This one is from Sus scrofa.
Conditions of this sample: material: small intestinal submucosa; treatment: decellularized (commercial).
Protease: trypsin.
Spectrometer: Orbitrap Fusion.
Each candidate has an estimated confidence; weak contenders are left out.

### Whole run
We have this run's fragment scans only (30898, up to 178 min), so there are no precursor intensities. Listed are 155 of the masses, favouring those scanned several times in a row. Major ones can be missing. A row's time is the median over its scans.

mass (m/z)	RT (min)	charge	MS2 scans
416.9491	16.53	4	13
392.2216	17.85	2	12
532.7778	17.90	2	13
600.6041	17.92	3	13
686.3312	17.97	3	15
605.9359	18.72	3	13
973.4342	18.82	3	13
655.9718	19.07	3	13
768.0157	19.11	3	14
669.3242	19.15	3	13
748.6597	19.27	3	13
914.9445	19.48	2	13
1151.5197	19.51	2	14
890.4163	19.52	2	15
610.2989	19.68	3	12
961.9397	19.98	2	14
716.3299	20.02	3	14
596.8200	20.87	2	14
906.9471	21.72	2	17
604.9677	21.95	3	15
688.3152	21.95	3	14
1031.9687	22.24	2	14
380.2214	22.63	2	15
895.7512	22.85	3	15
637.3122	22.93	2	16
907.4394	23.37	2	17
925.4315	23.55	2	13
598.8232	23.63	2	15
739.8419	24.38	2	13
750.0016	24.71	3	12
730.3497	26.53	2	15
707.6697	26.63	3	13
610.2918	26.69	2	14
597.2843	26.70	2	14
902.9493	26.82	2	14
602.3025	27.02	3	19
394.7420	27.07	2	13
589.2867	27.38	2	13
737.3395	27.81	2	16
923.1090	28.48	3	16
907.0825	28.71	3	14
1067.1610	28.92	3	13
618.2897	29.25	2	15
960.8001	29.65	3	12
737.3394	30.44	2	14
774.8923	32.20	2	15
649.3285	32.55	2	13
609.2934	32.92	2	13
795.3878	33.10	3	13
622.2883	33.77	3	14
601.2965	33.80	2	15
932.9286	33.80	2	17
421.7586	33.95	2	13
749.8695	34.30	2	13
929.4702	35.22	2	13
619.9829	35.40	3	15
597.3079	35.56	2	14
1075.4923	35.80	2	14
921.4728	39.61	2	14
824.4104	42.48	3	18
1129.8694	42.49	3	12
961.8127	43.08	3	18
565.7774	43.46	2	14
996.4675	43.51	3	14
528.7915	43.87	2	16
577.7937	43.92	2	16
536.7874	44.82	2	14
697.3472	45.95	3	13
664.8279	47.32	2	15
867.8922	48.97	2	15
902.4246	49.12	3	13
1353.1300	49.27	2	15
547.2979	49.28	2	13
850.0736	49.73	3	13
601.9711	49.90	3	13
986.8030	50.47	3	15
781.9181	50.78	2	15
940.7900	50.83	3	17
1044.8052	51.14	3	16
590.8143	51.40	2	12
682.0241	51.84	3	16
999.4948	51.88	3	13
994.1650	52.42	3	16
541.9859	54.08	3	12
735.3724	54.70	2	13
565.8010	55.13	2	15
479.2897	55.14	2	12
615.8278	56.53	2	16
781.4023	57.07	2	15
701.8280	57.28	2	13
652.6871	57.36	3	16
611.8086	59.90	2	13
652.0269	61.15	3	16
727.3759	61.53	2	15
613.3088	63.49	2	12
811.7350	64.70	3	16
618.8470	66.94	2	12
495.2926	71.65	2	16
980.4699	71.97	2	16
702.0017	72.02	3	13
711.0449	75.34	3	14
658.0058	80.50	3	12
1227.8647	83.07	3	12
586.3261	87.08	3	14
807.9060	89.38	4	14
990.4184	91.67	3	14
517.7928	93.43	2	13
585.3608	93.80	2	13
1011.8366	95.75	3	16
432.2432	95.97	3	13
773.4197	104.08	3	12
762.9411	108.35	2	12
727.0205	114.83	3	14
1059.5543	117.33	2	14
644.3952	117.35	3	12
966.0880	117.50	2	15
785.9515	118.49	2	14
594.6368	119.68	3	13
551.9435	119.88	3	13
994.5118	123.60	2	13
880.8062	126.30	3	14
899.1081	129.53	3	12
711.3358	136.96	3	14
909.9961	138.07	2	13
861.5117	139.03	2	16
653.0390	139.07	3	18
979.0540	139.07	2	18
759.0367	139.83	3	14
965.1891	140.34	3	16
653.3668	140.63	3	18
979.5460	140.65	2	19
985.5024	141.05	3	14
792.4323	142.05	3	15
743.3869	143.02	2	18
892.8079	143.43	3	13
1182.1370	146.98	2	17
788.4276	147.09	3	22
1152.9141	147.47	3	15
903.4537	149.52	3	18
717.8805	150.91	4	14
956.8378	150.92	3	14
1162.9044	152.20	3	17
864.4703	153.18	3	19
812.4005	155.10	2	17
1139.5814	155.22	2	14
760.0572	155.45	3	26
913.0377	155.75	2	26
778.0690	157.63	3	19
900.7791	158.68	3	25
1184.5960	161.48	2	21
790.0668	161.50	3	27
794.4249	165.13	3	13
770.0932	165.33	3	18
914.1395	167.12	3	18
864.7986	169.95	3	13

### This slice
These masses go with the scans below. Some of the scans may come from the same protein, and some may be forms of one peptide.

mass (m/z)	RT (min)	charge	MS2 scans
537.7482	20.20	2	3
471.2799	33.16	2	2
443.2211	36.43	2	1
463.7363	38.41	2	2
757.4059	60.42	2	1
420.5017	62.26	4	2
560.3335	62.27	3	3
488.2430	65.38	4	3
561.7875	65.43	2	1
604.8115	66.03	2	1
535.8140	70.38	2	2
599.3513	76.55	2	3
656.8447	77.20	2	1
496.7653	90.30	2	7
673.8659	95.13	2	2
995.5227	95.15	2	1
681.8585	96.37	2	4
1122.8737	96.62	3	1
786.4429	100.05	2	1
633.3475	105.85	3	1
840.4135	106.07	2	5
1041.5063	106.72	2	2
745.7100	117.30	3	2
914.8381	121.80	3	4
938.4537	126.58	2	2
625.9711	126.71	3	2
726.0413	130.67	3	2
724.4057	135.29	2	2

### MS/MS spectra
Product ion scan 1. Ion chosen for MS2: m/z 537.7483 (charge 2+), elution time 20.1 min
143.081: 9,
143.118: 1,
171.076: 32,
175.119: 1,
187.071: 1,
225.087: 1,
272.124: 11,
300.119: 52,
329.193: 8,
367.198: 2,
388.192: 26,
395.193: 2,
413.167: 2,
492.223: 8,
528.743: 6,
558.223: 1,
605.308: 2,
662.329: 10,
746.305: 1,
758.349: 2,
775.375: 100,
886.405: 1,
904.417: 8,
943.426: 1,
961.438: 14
Best match: unknown

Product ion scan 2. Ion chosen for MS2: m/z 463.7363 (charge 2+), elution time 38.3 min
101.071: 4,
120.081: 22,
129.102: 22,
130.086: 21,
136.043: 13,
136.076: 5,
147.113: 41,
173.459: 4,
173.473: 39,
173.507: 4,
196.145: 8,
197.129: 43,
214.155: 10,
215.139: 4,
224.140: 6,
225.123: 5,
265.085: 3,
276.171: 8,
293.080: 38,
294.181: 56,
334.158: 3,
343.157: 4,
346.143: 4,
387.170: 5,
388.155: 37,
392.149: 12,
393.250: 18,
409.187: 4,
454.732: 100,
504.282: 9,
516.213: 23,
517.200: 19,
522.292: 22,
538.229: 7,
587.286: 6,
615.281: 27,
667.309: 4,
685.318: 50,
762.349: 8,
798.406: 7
Best match: QLM[Dioxidation]EVFK 90%
Protein: Antithrombin-III (A0A8D1U2U1)
Assigned peaks:
147.113: y(1)
294.181: y(2)
393.250: y(3)
522.292: y(4)
685.318: y(5)
798.406: y(6)
129.102: y(1)-H2O
130.086: y(1)-NH3
276.171: y(2)-H2O
504.282: y(4)-H2O
667.309: y(5)-H2O
334.158: y(5)-H2O++
224.140: b(2)-H2O
225.123: b(2)-NH3
387.170: b(3)-H2O
388.155: b(3)-NH3
516.213: b(4)-H2O
517.200: b(4)-NH3
615.281: b(5)-H2O
762.349: b(6)-H2O
101.071: a(1)
214.155: a(2)
454.732: parent-H2O++
265.085: internal M[Dioxidation]E-CO
293.080: internal M[Dioxidation]E
392.149: internal M[Dioxidation]EV
120.081: imm(F)

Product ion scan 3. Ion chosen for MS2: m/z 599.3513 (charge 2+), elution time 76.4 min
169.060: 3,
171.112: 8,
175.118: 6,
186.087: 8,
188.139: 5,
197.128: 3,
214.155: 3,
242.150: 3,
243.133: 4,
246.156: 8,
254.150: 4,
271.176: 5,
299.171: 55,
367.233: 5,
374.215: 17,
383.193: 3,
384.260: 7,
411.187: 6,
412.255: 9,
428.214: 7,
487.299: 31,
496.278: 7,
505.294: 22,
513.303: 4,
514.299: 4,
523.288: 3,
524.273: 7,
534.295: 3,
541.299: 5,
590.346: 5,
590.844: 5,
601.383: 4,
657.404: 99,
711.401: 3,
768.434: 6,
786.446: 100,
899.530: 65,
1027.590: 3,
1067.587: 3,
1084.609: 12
Best match: LGQLEGLLQAR 99%
Protein: EMILIN-1 (EMILIN1, A0A8D1N8G0)
Assigned peaks:
175.118: y(1)
246.156: y(2)
374.215: y(3)
487.299: y(4)
657.404: y(6)
786.446: y(7)
899.530: y(8)
1027.590: y(9)
514.299: y(9)++
1084.609: y(10)
171.112: b(2)
299.171: b(3)
412.255: b(4)
541.299: b(5)
711.401: b(7)
768.434: y(7)-H2O
505.294: y(9)-H2O++
1067.587: y(10)-NH3
534.295: y(10)-NH3++
523.288: b(5)-H2O
524.273: b(5)-NH3
271.176: a(3)
384.260: a(4)
513.303: a(5)
590.346: parent-H2O++
186.087: internal GQ
214.155: internal QL-CO
242.150: internal QL
243.133: internal LE
428.214: internal GQLE
590.844: parent-H2O++ M+1

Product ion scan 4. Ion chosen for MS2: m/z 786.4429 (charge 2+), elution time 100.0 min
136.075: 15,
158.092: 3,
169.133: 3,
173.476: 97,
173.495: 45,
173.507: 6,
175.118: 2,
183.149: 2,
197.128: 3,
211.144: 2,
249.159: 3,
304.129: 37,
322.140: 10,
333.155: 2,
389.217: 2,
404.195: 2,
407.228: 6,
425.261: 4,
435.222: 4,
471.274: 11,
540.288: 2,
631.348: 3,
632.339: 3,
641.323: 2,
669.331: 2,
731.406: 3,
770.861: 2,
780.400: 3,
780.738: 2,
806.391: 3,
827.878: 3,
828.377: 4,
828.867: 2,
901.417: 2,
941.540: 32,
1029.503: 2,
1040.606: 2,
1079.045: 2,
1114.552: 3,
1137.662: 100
Best match: GTYIPVPIVSELQR 99%
Protein: Coagulation factor XIII A chain (F13A1, A0A8D0SF31)
Assigned peaks:
175.118: y(1)
632.339: y(5)
731.406: y(6)
941.540: y(8)
471.274: y(8)++
1040.606: y(9)
1137.662: y(10)
322.140: b(3)
435.222: b(4)
631.348: b(6)
158.092: y(1)-NH3
304.129: b(3)-H2O
407.228: a(4)
169.133: internal PV-CO
183.149: internal IP-CO
197.128: internal PV
211.144: internal IP
136.075: imm(Y)

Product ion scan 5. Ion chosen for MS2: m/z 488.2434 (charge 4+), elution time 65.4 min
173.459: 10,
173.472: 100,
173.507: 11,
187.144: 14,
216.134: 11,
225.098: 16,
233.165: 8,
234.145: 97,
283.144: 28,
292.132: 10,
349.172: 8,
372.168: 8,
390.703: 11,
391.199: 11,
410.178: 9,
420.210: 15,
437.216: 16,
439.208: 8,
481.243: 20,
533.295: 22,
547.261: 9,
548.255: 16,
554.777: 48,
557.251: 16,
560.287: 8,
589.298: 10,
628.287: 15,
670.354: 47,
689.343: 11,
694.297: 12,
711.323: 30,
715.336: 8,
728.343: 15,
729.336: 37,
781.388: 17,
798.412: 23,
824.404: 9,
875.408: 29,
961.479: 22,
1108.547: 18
Best match: ANSHFATIFYQHLADSK 99%
Protein: Antithrombin-III (A0A8D1U2U1)
Assigned peaks:
234.145: y(2)
349.172: y(3)
420.210: y(4)
533.295: y(5)
670.354: y(6)
798.412: y(7)
961.479: y(8)
481.243: y(8)++
1108.547: y(9)
554.777: y(9)++
410.178: b(4)
557.251: b(5)
628.287: b(6)
729.336: b(7)
216.134: y(2)-H2O
781.388: y(7)-NH3
390.703: y(7)-H2O++
391.199: y(7)-NH3++
711.323: b(7)-H2O
824.404: b(8)-H2O
225.098: internal SH
292.132: internal YQ
372.168: internal SHF
437.216: internal HLAD

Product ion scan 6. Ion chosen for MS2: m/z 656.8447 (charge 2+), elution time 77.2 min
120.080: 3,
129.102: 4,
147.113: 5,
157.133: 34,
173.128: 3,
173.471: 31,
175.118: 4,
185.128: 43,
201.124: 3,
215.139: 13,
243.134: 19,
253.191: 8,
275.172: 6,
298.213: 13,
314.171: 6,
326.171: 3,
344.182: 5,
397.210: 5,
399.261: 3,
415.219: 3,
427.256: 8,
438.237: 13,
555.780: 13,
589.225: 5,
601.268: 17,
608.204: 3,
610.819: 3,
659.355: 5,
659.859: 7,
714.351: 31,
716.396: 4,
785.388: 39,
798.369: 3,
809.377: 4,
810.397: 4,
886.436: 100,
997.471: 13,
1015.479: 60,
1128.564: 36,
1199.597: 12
Best match: LALETALM[Dioxidation]YGAK 90%
Protein: Coagulation factor XIII A chain (F13A1, A0A8D0SF31)
Assigned peaks:
147.113: y(1)
275.172: y(3)
438.237: y(4)
601.268: y(5)
714.351: y(6)
785.388: y(7)
886.436: y(8)
1015.479: y(9)
1128.564: y(10)
1199.597: y(11)
185.128: b(2)
298.213: b(3)
427.256: b(4)
129.102: y(1)-H2O
201.124: y(2)-NH3
997.471: y(9)-H2O
555.780: y(10)-H2O++
157.133: a(2)
399.261: a(4)
215.139: internal LE-CO
243.134: internal LE
314.171: internal ALE
326.171: internal LET-H2O
344.182: internal LET
415.219: internal ALET

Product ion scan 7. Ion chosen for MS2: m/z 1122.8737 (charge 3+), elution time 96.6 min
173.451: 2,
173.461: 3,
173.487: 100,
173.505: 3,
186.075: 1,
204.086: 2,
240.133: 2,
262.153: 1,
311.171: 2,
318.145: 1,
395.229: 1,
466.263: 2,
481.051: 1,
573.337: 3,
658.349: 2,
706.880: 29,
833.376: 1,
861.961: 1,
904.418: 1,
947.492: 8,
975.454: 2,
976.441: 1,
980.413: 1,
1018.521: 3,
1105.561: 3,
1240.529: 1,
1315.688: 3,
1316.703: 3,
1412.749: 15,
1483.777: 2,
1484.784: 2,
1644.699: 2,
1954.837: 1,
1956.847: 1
Best match: GPYSNPYSNPYSGPYPAAAPPLSAPNYPTISR 90%
Protein: Fibulin-5 (FBLN5, A0A8D1IY11)
Assigned peaks:
262.153: y(2)
573.337: y(5)
947.492: y(8)
1018.521: y(9)
1105.561: y(10)
1315.688: y(12)
658.349: y(12)++
1412.749: y(13)
706.880: y(13)++
1483.777: y(14)
861.961: y(17)++
318.145: b(3)
980.413: b(9)
1240.529: b(11)
1644.699: b(15)
1954.837: b(19)
240.133: internal PAA
311.171: internal PAAA
395.229: internal PPLS
466.263: internal PPLSA
1316.703: y(12) M+1
1484.784: y(14) M+1

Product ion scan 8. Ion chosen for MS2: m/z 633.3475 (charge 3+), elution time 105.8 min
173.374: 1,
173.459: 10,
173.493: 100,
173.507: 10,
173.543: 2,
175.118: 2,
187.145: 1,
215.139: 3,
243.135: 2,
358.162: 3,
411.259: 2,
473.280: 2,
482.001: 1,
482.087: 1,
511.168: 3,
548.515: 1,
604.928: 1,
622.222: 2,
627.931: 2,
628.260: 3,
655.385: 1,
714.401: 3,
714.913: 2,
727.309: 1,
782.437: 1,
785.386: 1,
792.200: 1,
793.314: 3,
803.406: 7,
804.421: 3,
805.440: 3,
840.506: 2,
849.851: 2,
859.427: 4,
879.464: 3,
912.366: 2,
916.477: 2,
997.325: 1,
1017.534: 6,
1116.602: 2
Best match: IEDLPTLVTLGN[Deamidated]SFLHK 65%
Protein: von Willebrand factor (VWF, Q28833), if the peptide is right
Assigned peaks:
803.406: y(7)
916.477: y(8)
1017.534: y(9)
1116.602: y(10)
714.401: y(13)++
243.135: b(2)
358.162: b(3)
782.437: b(7)
785.386: y(7)-H2O
215.139: a(2)

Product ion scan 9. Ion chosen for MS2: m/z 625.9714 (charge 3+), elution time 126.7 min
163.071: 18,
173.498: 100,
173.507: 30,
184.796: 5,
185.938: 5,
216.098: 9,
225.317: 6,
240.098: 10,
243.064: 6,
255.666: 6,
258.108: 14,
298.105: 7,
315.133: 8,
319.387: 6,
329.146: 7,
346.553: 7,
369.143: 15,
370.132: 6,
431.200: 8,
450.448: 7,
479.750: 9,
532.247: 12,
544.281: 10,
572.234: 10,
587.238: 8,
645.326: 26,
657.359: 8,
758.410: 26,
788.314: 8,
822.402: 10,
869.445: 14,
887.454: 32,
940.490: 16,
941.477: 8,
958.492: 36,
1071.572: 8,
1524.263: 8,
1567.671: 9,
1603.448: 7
Best match: TPM[Dioxidation]GLLLEALGQEQEAGS 35%
Protein: PRA1 family protein (PRAF2, A0A4X1T6F4), if the peptide is right
Assigned peaks:
163.071: y(2)
532.247: b(5)
645.326: b(6)
758.410: b(7)
887.454: b(8)
958.492: b(9)
1071.572: b(10)
216.098: y(3)-H2O
869.445: b(8)-H2O
240.098: internal EAG-H2O
258.108: internal EAG
329.146: internal QEA
544.281: internal PM[Dioxidation]GLL
657.359: internal PM[Dioxidation]GLLL

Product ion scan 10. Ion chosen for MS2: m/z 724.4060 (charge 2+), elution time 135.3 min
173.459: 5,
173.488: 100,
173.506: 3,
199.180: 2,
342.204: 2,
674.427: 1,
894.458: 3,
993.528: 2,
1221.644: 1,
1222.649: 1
Best match: LLDLVFLLDGSDK 90%
Protein: von Willebrand factor (VWF, Q28833)
Assigned peaks:
894.458: y(8)
993.528: y(9)
1221.644: y(11)
342.204: b(3)
199.180: a(2)
1222.649: y(11) M+1

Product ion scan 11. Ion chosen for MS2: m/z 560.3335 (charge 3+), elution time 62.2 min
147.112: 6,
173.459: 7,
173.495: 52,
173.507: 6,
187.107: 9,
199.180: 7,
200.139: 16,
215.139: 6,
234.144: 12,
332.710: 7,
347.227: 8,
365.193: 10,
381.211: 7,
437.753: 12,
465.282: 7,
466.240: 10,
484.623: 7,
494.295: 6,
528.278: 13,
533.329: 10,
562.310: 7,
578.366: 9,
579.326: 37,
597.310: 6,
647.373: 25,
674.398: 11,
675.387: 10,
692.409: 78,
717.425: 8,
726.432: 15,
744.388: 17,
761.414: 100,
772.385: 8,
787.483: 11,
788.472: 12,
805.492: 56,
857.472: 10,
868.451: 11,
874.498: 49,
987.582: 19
Best match: HLTLNLLSKEIELR 90%
Protein: RING-type E3 ubiquitin transferase (RC3H2, A0A287BMD1)
Assigned peaks:
874.498: y(7)
437.753: y(7)++
987.582: y(8)
494.295: y(8)++
465.282: b(4)
579.326: b(5)
692.409: b(6)
805.492: b(7)
857.472: y(7)-NH3
674.398: b(6)-H2O
675.387: b(6)-NH3
787.483: b(7)-H2O
788.472: b(7)-NH3
215.139: internal LT

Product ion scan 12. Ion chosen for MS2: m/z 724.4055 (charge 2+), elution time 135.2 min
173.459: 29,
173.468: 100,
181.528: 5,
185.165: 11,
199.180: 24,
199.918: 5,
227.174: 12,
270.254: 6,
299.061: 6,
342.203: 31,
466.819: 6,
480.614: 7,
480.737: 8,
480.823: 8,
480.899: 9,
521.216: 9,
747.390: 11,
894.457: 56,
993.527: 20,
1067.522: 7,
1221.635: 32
Same precursor as scan 10 and at about the same time. The peaks in common include that scan's b(3), y(8), y(9) and y(11).
Best match: LLDLVFLLDGSDK 99%
Protein: von Willebrand factor (VWF, Q28833)
Assigned peaks:
521.216: y(5)
747.390: y(7)
894.457: y(8)
993.527: y(9)
1221.635: y(11)
227.174: b(2)
342.203: b(3)
199.180: a(2)

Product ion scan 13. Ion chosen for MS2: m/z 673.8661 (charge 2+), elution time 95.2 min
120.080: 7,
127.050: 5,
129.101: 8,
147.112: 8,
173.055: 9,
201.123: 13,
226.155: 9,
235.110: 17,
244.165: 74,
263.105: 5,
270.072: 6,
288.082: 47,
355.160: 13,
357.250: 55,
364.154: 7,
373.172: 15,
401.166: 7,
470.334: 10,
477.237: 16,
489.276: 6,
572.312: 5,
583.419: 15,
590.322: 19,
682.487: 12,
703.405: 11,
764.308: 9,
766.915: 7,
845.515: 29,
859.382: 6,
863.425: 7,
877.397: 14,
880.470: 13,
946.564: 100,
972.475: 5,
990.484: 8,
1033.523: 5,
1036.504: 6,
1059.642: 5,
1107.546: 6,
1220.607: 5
Best match: GDDITM[Dioxidation]VLILPK 90%
Protein: Antithrombin-III (A0A8D1U2U1)
Assigned peaks:
147.112: y(1)
244.165: y(2)
357.250: y(3)
470.334: y(4)
583.419: y(5)
682.487: y(6)
845.515: y(7)
946.564: y(8)
1059.642: y(9)
173.055: b(2)
288.082: b(3)
401.166: b(4)
764.308: b(7)
877.397: b(8)
990.484: b(9)
129.101: y(1)-H2O
226.155: y(2)-H2O
270.072: b(3)-H2O
859.382: b(8)-H2O
972.475: b(9)-H2O
373.172: a(4)
235.110: internal M[Dioxidation]V-CO
263.105: internal M[Dioxidation]V
364.154: internal TM[Dioxidation]V
477.237: internal ITM[Dioxidation]V
489.276: internal M[Dioxidation]VLI

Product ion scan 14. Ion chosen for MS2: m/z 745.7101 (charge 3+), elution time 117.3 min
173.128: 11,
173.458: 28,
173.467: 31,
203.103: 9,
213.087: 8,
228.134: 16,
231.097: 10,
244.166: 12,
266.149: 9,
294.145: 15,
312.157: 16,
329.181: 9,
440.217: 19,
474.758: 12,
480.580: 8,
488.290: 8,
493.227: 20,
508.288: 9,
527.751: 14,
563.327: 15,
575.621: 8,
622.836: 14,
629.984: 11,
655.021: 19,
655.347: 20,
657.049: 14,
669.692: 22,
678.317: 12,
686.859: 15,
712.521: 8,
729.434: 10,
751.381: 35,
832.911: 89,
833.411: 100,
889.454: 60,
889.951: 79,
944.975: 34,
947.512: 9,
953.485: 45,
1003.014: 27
Best match: ETVQLYEEEVRELEEALR 90%
Protein: IF rod domain-containing protein (A0A8D1IC22)
Assigned peaks:
686.859: y(11)++
751.381: y(12)++
832.911: y(13)++
889.454: y(14)++
953.485: y(15)++
1003.014: y(16)++
231.097: b(2)
944.975: y(15)-NH3++
213.087: b(2)-H2O
312.157: b(3)-H2O
440.217: b(4)-H2O
203.103: a(2)
228.134: internal VQ
329.181: internal TVQ
833.411: y(13)++ M+1
889.951: y(14)++ M+1

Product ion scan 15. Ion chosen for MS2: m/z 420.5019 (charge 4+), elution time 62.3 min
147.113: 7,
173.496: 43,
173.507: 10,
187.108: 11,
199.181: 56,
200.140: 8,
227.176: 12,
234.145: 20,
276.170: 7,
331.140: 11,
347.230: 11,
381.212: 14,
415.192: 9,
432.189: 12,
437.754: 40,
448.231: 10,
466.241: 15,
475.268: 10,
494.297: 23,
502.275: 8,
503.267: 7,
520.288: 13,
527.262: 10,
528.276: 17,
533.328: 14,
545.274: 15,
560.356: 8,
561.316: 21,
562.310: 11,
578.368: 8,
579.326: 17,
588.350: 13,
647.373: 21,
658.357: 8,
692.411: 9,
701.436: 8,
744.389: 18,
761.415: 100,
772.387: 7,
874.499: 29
The same neutral mass as scan 11, in a different charge state and at about the same time. Recurring here: scan 11's b(5), b(6), y(7), y(7)++ and y(8)++.
Best match: HLTLNLLSKEIELR 55%
Protein: RING-type E3 ubiquitin transferase (RC3H2, A0A287BMD1), if the peptide is right
Assigned peaks:
874.499: y(7)
437.754: y(7)++
494.297: y(8)++
579.326: b(5)
692.411: b(6)
561.316: b(5)-H2O

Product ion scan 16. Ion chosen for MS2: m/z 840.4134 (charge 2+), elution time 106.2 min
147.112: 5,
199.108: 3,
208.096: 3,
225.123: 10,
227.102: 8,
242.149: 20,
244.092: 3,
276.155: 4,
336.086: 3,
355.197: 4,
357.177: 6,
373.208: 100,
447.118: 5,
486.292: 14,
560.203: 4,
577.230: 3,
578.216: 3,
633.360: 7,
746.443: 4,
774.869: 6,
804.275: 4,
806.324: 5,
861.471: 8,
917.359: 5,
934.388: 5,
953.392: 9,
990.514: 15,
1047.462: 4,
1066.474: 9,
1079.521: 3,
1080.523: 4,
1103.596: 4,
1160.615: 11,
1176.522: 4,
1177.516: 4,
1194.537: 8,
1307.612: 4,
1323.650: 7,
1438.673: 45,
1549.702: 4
Best match: LQDM[Dioxidation]GLEDLFIPEK 90%
Protein: Antithrombin-III (A0A8D1U2U1)
Assigned peaks:
147.112: y(1)
276.155: y(2)
373.208: y(3)
486.292: y(4)
633.360: y(5)
746.443: y(6)
861.471: y(7)
990.514: y(8)
1103.596: y(9)
1160.615: y(10)
1323.650: y(11)
1438.673: y(12)
242.149: b(2)
357.177: b(3)
577.230: b(5)
934.388: b(8)
1047.462: b(9)
1194.537: b(10)
1307.612: b(11)
355.197: y(3)-H2O
1549.702: y(13)-NH3
774.869: y(13)-H2O++
225.123: b(2)-NH3
560.203: b(5)-NH3
917.359: b(8)-NH3
1176.522: b(10)-H2O
1177.516: b(10)-NH3
199.108: internal PE-CO
227.102: internal PE
244.092: internal QD
336.086: internal DM[Dioxidation]G

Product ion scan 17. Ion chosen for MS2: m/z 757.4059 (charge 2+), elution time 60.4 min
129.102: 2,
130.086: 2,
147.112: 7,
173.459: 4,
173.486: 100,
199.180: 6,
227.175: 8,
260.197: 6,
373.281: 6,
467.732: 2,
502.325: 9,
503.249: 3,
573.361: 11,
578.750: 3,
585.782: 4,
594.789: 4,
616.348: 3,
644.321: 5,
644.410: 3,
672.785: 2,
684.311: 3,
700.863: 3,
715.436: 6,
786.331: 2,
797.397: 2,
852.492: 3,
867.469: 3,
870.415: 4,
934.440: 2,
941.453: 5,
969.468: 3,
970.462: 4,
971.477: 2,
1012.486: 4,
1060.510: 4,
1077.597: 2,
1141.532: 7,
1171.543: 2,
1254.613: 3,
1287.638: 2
Best match: ILVQGC[Trioxidation]HAAAELIK 90%
Protein: Beta-2-syntrophin (A0A8D1PL56)
Assigned peaks:
147.112: y(1)
260.197: y(2)
373.281: y(3)
502.325: y(4)
573.361: y(5)
715.436: y(7)
852.492: y(8)
1060.510: y(10)
594.789: y(11)++
1287.638: y(12)
644.321: y(12)++
700.863: y(13)++
227.175: b(2)
870.415: b(8)
941.453: b(9)
1012.486: b(10)
1141.532: b(11)
1254.613: b(12)
129.102: y(1)-H2O
130.086: y(1)-NH3
1171.543: y(11)-NH3
585.782: y(11)-H2O++
199.180: a(2)

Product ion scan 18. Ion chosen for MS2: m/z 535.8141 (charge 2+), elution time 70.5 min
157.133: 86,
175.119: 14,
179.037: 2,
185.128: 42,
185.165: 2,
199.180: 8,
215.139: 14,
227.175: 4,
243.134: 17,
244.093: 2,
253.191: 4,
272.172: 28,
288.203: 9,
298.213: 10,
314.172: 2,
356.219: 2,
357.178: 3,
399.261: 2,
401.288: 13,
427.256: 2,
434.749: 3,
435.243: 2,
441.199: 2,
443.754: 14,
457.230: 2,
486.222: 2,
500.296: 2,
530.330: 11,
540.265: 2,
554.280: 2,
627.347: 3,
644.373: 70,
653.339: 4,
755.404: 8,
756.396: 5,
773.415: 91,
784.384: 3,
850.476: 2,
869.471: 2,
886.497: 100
Best match: ALLENELLR 99%
Protein: IF rod domain-containing protein (A0A8D1IC22)
Assigned peaks:
175.119: y(1)
288.203: y(2)
401.288: y(3)
530.330: y(4)
644.373: y(5)
773.415: y(6)
886.497: y(7)
443.754: y(7)++
500.296: y(8)++
185.128: b(2)
298.213: b(3)
427.256: b(4)
627.347: y(5)-NH3
755.404: y(6)-H2O
756.396: y(6)-NH3
869.471: y(7)-NH3
434.749: y(7)-H2O++
435.243: y(7)-NH3++
157.133: a(2)
399.261: a(4)
199.180: internal LL-CO
215.139: internal LE-CO
227.175: internal LL
243.134: internal LE
244.093: internal EN
356.219: internal LLE
357.178: internal LEN
486.222: internal LENE

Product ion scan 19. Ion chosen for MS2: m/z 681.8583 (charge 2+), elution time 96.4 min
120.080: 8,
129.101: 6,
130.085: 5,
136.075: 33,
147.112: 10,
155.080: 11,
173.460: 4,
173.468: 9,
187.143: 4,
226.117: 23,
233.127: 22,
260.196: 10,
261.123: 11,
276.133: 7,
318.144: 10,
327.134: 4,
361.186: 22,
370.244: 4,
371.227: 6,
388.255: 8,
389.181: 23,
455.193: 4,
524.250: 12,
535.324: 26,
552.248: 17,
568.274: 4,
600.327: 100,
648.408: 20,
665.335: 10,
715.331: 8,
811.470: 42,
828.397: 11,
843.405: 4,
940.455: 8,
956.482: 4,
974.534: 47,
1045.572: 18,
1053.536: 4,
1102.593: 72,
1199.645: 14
Best match: YPGAYYIFQIK 99%
Protein: Fibulin-5 (FBLN5, A0A8D1IY11)
Assigned peaks:
147.112: y(1)
260.196: y(2)
388.255: y(3)
535.324: y(4)
648.408: y(5)
811.470: y(6)
974.534: y(7)
1045.572: y(8)
1102.593: y(9)
1199.645: y(10)
600.327: y(10)++
261.123: b(2)
318.144: b(3)
389.181: b(4)
552.248: b(5)
828.397: b(7)
129.101: y(1)-H2O
130.085: y(1)-NH3
370.244: y(3)-H2O
371.227: y(3)-NH3
233.127: a(2)
361.186: a(4)
524.250: a(5)
155.080: internal PG
226.117: internal PGA
276.133: internal FQ
327.134: internal YY
455.193: internal GAYY
120.080: imm(F)
136.075: imm(Y)

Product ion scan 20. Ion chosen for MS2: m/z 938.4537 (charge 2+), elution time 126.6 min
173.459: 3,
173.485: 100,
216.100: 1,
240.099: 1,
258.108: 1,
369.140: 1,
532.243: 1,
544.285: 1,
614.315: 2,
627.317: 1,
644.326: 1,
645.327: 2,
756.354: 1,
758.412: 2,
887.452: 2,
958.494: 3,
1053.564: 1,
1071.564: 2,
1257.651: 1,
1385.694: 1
Best match: TPM[Dioxidation]GLLLEALGQEQEAGS 35%
Protein: PRA1 family protein (PRAF2, A0A4X1T6F4), if the peptide is right
Assigned peaks:
532.243: b(5)
645.327: b(6)
758.412: b(7)
887.452: b(8)
958.494: b(9)
1071.564: b(10)
1385.694: b(13)
216.100: y(3)-H2O
627.317: b(6)-H2O
1053.564: b(10)-H2O

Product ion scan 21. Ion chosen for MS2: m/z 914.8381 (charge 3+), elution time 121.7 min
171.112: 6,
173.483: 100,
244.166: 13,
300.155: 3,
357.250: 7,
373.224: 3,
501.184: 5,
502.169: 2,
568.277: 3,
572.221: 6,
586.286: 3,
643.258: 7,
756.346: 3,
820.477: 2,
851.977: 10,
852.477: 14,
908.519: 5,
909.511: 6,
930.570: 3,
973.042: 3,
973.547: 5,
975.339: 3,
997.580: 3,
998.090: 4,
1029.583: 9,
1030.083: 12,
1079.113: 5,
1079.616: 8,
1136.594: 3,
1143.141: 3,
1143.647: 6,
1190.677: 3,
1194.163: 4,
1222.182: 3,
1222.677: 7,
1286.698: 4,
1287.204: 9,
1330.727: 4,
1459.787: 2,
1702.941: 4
Best match: VAEGTQVLELPFKGDDITM[Oxidation]VLILPK 99%
Protein: Antithrombin-III (A0A8D1U2U1)
Assigned peaks:
244.166: y(2)
357.250: y(3)
930.570: y(8)
1330.727: y(12)
1702.941: y(15)
851.977: y(15)++
908.519: y(16)++
973.042: y(17)++
1029.583: y(18)++
1079.113: y(19)++
1143.141: y(20)++
1222.182: y(22)++
1286.698: y(23)++
171.112: b(2)
300.155: b(3)
586.286: b(6)
997.580: y(18)-CH4SO++
568.277: b(6)-H2O
373.224: internal PFK
852.477: y(15)++ M+1
973.547: y(17)++ M+1
998.090: y(18)-CH4SO++ M+1
1030.083: y(18)++ M+1
1079.616: y(19)++ M+1
1143.647: y(20)++ M+1
1222.677: y(22)++ M+1
1287.204: y(23)++ M+1

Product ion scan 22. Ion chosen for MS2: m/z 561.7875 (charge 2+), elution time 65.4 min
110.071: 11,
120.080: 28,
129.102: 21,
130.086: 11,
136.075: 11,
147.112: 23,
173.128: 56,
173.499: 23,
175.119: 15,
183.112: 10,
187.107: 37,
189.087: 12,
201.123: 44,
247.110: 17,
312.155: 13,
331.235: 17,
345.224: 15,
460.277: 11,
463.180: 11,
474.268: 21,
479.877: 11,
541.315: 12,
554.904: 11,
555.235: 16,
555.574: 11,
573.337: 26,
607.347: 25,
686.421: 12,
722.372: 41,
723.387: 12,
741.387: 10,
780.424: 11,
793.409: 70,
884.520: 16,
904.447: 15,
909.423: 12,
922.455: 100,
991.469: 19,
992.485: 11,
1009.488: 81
Best match: LSEADFEALK 99%
Protein: von Willebrand factor (VWF, Q28833)
Assigned peaks:
147.112: y(1)
331.235: y(3)
460.277: y(4)
607.347: y(5)
722.372: y(6)
793.409: y(7)
922.455: y(8)
1009.488: y(9)
201.123: b(2)
129.102: y(1)-H2O
130.086: y(1)-NH3
904.447: y(8)-H2O
991.469: y(9)-H2O
183.112: b(2)-H2O
312.155: b(3)-H2O
173.128: a(2)
463.180: internal EADF
120.080: imm(F)

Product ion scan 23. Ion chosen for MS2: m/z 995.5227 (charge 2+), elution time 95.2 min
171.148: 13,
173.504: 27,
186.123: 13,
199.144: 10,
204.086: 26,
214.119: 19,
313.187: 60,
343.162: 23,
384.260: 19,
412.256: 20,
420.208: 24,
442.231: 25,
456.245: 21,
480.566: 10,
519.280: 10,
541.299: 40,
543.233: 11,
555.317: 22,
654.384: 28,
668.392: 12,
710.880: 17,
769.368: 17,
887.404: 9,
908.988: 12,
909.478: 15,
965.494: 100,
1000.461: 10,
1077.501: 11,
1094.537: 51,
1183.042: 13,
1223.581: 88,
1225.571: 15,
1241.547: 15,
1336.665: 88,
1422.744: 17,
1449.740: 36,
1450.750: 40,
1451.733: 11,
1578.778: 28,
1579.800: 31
Best match: VVNVEIIEEPVSYVSGEK 99%
Protein: IF rod domain-containing protein (A0A8D1IC22)
Assigned peaks:
420.208: y(4)
519.280: y(5)
769.368: y(7)
965.494: y(9)
1094.537: y(10)
1223.581: y(11)
1336.665: y(12)
1449.740: y(13)
1578.778: y(14)
199.144: b(2)
313.187: b(3)
412.256: b(4)
541.299: b(5)
654.384: b(6)
1077.501: y(10)-NH3
171.148: a(2)
384.260: a(4)
186.123: internal VN-CO
214.119: internal VN
343.162: internal NVE
442.231: internal VNVE
456.245: internal NVEI
1450.750: y(13) M+1

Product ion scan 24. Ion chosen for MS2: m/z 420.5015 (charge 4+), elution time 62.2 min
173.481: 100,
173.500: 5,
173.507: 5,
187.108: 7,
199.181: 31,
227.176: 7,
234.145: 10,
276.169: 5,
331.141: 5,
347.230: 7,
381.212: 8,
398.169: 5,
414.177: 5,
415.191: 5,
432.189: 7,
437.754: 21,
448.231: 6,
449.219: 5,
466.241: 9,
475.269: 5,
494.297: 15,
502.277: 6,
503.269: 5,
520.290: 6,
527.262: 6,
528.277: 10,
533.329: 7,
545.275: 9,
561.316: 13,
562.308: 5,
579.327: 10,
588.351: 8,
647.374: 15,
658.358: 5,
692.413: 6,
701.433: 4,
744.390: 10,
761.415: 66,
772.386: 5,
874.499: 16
The same neutral mass as scan 11, in a different charge state and at about the same time. Recurring here: scan 11's b(5), b(6), y(7), y(7)++ and y(8)++.
Best match: HLTLNLLSKEIELR 55%
Protein: RING-type E3 ubiquitin transferase (RC3H2, A0A287BMD1), if the peptide is right
Assigned peaks:
874.499: y(7)
437.754: y(7)++
494.297: y(8)++
579.327: b(5)
692.413: b(6)
561.316: b(5)-H2O

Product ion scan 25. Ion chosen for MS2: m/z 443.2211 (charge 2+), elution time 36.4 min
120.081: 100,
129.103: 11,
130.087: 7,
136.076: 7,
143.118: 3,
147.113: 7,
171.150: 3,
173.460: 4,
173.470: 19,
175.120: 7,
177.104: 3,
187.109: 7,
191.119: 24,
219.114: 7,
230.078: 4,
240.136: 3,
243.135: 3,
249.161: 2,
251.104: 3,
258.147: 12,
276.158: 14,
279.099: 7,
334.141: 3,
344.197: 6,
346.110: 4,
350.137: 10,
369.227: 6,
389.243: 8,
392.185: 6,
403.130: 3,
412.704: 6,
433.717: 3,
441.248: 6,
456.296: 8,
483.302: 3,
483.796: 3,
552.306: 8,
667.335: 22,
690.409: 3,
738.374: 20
Best match: FAS[Formyl]YIEK 90%
Protein: Glial fibrillary acidic protein (A0A8D0NNR1)
Assigned peaks:
147.113: y(1)
276.158: y(2)
389.243: y(3)
552.306: y(4)
667.335: y(5)
738.374: y(6)
219.114: b(2)
334.141: b(3)
129.103: y(1)-H2O
130.087: y(1)-NH3
258.147: y(2)-H2O
191.119: a(2)
243.135: internal IE
251.104: internal S[Formyl]Y-CO
279.099: internal S[Formyl]Y
350.137: internal AS[Formyl]Y
392.185: internal S[Formyl]YI
120.081: imm(F)
136.076: imm(Y)

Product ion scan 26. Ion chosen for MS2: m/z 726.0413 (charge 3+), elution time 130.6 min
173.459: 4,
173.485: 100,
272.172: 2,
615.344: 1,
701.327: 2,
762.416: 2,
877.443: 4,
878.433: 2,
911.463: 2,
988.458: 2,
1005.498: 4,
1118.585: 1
Best match: LSW[Dioxidation]PNAPIFIQDFETLPR 35%
Protein: von Willebrand factor (VWF, Q28833), if the peptide is right
Assigned peaks:
272.172: y(2)
615.344: y(5)
762.416: y(6)
877.443: y(7)
1005.498: y(8)
1118.585: y(9)
701.327: b(6)
911.463: b(8)

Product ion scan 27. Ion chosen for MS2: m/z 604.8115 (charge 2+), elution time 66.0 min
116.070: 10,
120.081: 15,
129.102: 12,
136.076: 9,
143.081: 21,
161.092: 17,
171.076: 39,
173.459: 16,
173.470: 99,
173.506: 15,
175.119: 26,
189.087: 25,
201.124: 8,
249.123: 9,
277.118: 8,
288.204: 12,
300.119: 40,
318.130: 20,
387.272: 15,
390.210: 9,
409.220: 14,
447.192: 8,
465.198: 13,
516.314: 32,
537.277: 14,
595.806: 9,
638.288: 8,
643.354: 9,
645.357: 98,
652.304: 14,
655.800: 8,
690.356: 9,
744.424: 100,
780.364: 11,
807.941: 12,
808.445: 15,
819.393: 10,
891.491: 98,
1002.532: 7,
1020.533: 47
Best match: STEFVEEVIR 99%
Protein: von Willebrand factor (VWF, Q28833)
Assigned peaks:
175.119: y(1)
288.204: y(2)
387.272: y(3)
516.314: y(4)
645.357: y(5)
744.424: y(6)
891.491: y(7)
1020.533: y(8)
189.087: b(2)
318.130: b(3)
465.198: b(4)
1002.532: y(8)-H2O
171.076: b(2)-H2O
300.119: b(3)-H2O
447.192: b(4)-H2O
161.092: a(2)
595.806: parent-H2O++
249.123: internal EF-CO
277.118: internal EF
120.081: imm(F)

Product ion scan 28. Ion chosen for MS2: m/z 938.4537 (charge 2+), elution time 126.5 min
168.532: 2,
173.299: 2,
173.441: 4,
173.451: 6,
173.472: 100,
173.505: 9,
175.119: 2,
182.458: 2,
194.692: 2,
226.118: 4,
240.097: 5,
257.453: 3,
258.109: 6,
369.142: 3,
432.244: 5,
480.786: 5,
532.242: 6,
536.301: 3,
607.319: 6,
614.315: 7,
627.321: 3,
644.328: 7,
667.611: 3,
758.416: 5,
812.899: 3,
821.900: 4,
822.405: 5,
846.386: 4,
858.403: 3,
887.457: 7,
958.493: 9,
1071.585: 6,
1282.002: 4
Best match: TPM[Dioxidation]GLLLEALGQEQEAGS 35%
Protein: PRA1 family protein (PRAF2, A0A4X1T6F4), if the peptide is right
Assigned peaks:
532.242: b(5)
758.416: b(7)
887.457: b(8)
958.493: b(9)
1071.585: b(10)
627.321: b(6)-H2O

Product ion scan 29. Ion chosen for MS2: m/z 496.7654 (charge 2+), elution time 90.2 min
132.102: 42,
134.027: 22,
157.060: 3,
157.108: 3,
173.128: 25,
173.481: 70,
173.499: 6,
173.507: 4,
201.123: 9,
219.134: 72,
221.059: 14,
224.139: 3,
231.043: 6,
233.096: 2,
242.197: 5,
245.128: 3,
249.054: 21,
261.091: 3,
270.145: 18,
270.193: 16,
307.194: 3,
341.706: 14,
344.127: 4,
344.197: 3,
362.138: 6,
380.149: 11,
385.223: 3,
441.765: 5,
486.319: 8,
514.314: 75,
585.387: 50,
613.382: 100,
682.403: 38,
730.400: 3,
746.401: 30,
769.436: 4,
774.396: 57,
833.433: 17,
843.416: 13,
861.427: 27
Best match: RLPFVC[Carboxymethyl]SI 99%
Protein: C-type lectin domain-containing protein (A0A4X1VK41)
Assigned peaks:
132.102: y(1)
219.134: y(2)
380.149: y(3)
270.193: b(2)
514.314: b(4)
613.382: b(5)
307.194: b(5)++
774.396: b(6)
861.427: b(7)
201.123: y(2)-H2O
362.138: y(3)-H2O
843.416: b(7)-H2O
242.197: a(2)
486.319: a(4)
585.387: a(5)
746.401: a(6)
833.433: a(7)
221.059: internal C[Carboxymethyl]S-CO
231.043: internal C[Carboxymethyl]S-H2O
233.096: internal VC[Carboxymethyl]-CO
245.128: internal PF
249.054: internal C[Carboxymethyl]S
261.091: internal VC[Carboxymethyl]
344.197: internal PFV

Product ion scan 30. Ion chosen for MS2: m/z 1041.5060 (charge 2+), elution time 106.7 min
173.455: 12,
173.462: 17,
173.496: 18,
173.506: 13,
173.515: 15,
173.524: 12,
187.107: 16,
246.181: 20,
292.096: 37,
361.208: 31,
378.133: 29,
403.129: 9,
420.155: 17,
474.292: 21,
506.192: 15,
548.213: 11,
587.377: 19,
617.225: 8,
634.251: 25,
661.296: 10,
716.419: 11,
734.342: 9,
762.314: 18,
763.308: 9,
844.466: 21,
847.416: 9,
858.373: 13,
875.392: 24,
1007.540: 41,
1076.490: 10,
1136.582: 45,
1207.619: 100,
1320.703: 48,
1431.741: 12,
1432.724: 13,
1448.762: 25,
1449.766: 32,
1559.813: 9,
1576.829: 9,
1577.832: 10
Best match: DVM[Dioxidation]QQQLAEYQELLDVK 85%
Protein: Lamin-B2 (A0A8D1BXB3)
Assigned peaks:
246.181: y(2)
361.208: y(3)
474.292: y(4)
587.377: y(5)
716.419: y(6)
1007.540: y(8)
1136.582: y(9)
1207.619: y(10)
1320.703: y(11)
1448.762: y(12)
1576.829: y(13)
378.133: b(3)
506.192: b(4)
634.251: b(5)
762.314: b(6)
875.392: b(7)
1431.741: y(12)-NH3
617.225: b(5)-NH3
858.373: b(7)-NH3
187.107: a(2)
292.096: internal M[Dioxidation]Q
420.155: internal M[Dioxidation]QQ
548.213: internal M[Dioxidation]QQQ
1449.766: y(12) M+1
1577.832: y(13) M+1

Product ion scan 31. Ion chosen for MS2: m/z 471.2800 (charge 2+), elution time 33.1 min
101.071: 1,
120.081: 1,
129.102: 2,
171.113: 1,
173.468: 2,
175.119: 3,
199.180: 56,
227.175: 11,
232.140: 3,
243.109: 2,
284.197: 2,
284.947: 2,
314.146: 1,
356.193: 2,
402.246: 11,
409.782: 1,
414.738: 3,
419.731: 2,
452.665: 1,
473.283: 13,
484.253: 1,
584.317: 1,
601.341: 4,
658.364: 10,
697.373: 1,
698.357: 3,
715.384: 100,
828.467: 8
Best match: LLGGQAGLGR 99%
Protein: EMILIN-1 (EMILIN1, A0A8D1N8G0)
Assigned peaks:
175.119: y(1)
232.140: y(2)
402.246: y(4)
473.283: y(5)
601.341: y(6)
658.364: y(7)
715.384: y(8)
828.467: y(9)
414.738: y(9)++
227.175: b(2)
284.197: b(3)
584.317: y(6)-NH3
698.357: y(8)-NH3
199.180: a(2)
171.113: internal LG
243.109: internal GGQ
314.146: internal GGQA
356.193: internal LGGQ
101.071: imm(Q)

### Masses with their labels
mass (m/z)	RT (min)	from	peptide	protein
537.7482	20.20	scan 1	not assigned	-
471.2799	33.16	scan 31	LLGGQAGLGR	EMILIN1
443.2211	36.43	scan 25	FAS[Formyl]YIEK	Glial fibrillary acidic protein (A0A8D0NNR1)
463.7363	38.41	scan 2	QLM[Dioxidation]EVFK	Antithrombin-III (A0A8D1U2U1)
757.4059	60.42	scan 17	ILVQGC[Trioxidation]HAAAELIK	Beta-2-syntrophin (A0A8D1PL56)
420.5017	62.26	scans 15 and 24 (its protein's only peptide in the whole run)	HLTLNLLSKEIELR (uncertain)	RC3H2, if the peptide is right (rests on one peptide)
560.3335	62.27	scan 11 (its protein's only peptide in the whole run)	HLTLNLLSKEIELR	RC3H2 (rests on one peptide)
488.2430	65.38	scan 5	ANSHFATIFYQHLADSK	Antithrombin-III (A0A8D1U2U1)
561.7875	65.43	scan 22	LSEADFEALK	VWF
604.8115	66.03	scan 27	STEFVEEVIR	VWF
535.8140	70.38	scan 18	ALLENELLR	IF rod domain-containing protein (A0A8D1IC22)
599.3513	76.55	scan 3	LGQLEGLLQAR	EMILIN1
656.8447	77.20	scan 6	LALETALM[Dioxidation]YGAK	F13A1
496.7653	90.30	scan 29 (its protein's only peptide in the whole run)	RLPFVC[Carboxymethyl]SI	C-type lectin domain-containing protein (A0A4X1VK41) (rests on one peptide)
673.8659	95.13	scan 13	GDDITM[Dioxidation]VLILPK	Antithrombin-III (A0A8D1U2U1)
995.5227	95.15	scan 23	VVNVEIIEEPVSYVSGEK	IF rod domain-containing protein (A0A8D1IC22)
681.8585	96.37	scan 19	YPGAYYIFQIK	FBLN5
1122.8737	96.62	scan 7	GPYSNPYSNPYSGPYPAAAPPLSAPNYPTISR	FBLN5
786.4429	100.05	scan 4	GTYIPVPIVSELQR	F13A1
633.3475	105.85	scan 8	IEDLPTLVTLGN[Deamidated]SFLHK (uncertain)	VWF, if the peptide is right
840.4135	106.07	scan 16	LQDM[Dioxidation]GLEDLFIPEK	Antithrombin-III (A0A8D1U2U1)
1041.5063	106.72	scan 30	DVM[Dioxidation]QQQLAEYQELLDVK	Lamin-B2 (A0A8D1BXB3)
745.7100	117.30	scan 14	ETVQLYEEEVRELEEALR	IF rod domain-containing protein (A0A8D1IC22)
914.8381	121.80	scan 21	VAEGTQVLELPFKGDDITM[Oxidation]VLILPK	Antithrombin-III (A0A8D1U2U1)
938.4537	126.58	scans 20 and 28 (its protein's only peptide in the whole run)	TPM[Dioxidation]GLLLEALGQEQEAGS (only a guess)	PRAF2, if the peptide is right (rests on one peptide)
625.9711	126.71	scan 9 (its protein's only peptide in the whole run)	TPM[Dioxidation]GLLLEALGQEQEAGS (only a guess)	PRAF2, if the peptide is right (rests on one peptide)
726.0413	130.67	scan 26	LSW[Dioxidation]PNAPIFIQDFETLPR (only a guess)	VWF, if the peptide is right
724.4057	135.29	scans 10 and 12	LLDLVFLLDGSDK	VWF

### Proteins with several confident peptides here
- Scans 2, 5, 13, 16 and 21: 5 peptides of Antithrombin-III (A0A8D1U2U1). These scans cover residues 96-112, 143-149, 305-329 and 377-390 of its 472 residues.
- Scans 3 and 31: 2 peptides of EMILIN-1 (EMILIN1, A0A8D1N8G0). These scans cover residues 846-856 and 1058-1067 of its 1292 residues.
- Scans 4 and 6: 2 peptides of Coagulation factor XIII A chain (F13A1, A0A8D0SF31). These scans cover residues 118-131 and 496-507 of its 774 residues.
- Scans 7 and 19: 2 peptides of Fibulin-5 (FBLN5, A0A8D1IY11). These scans cover residues 93-124 and 389-399 of its 463 residues.
- Scans 10, 12, 22 and 27: 3 peptides of von Willebrand factor (VWF, Q28833). These scans cover residues 945-967 and 1186-1195 of its 2482 residues. Scans 8 and 26 may belong here too.
- Scans 14, 18 and 23: 3 peptides of IF rod domain-containing protein (A0A8D1IC22). These scans cover residues 197-214, 249-257 and 733-750 of its 1561 residues.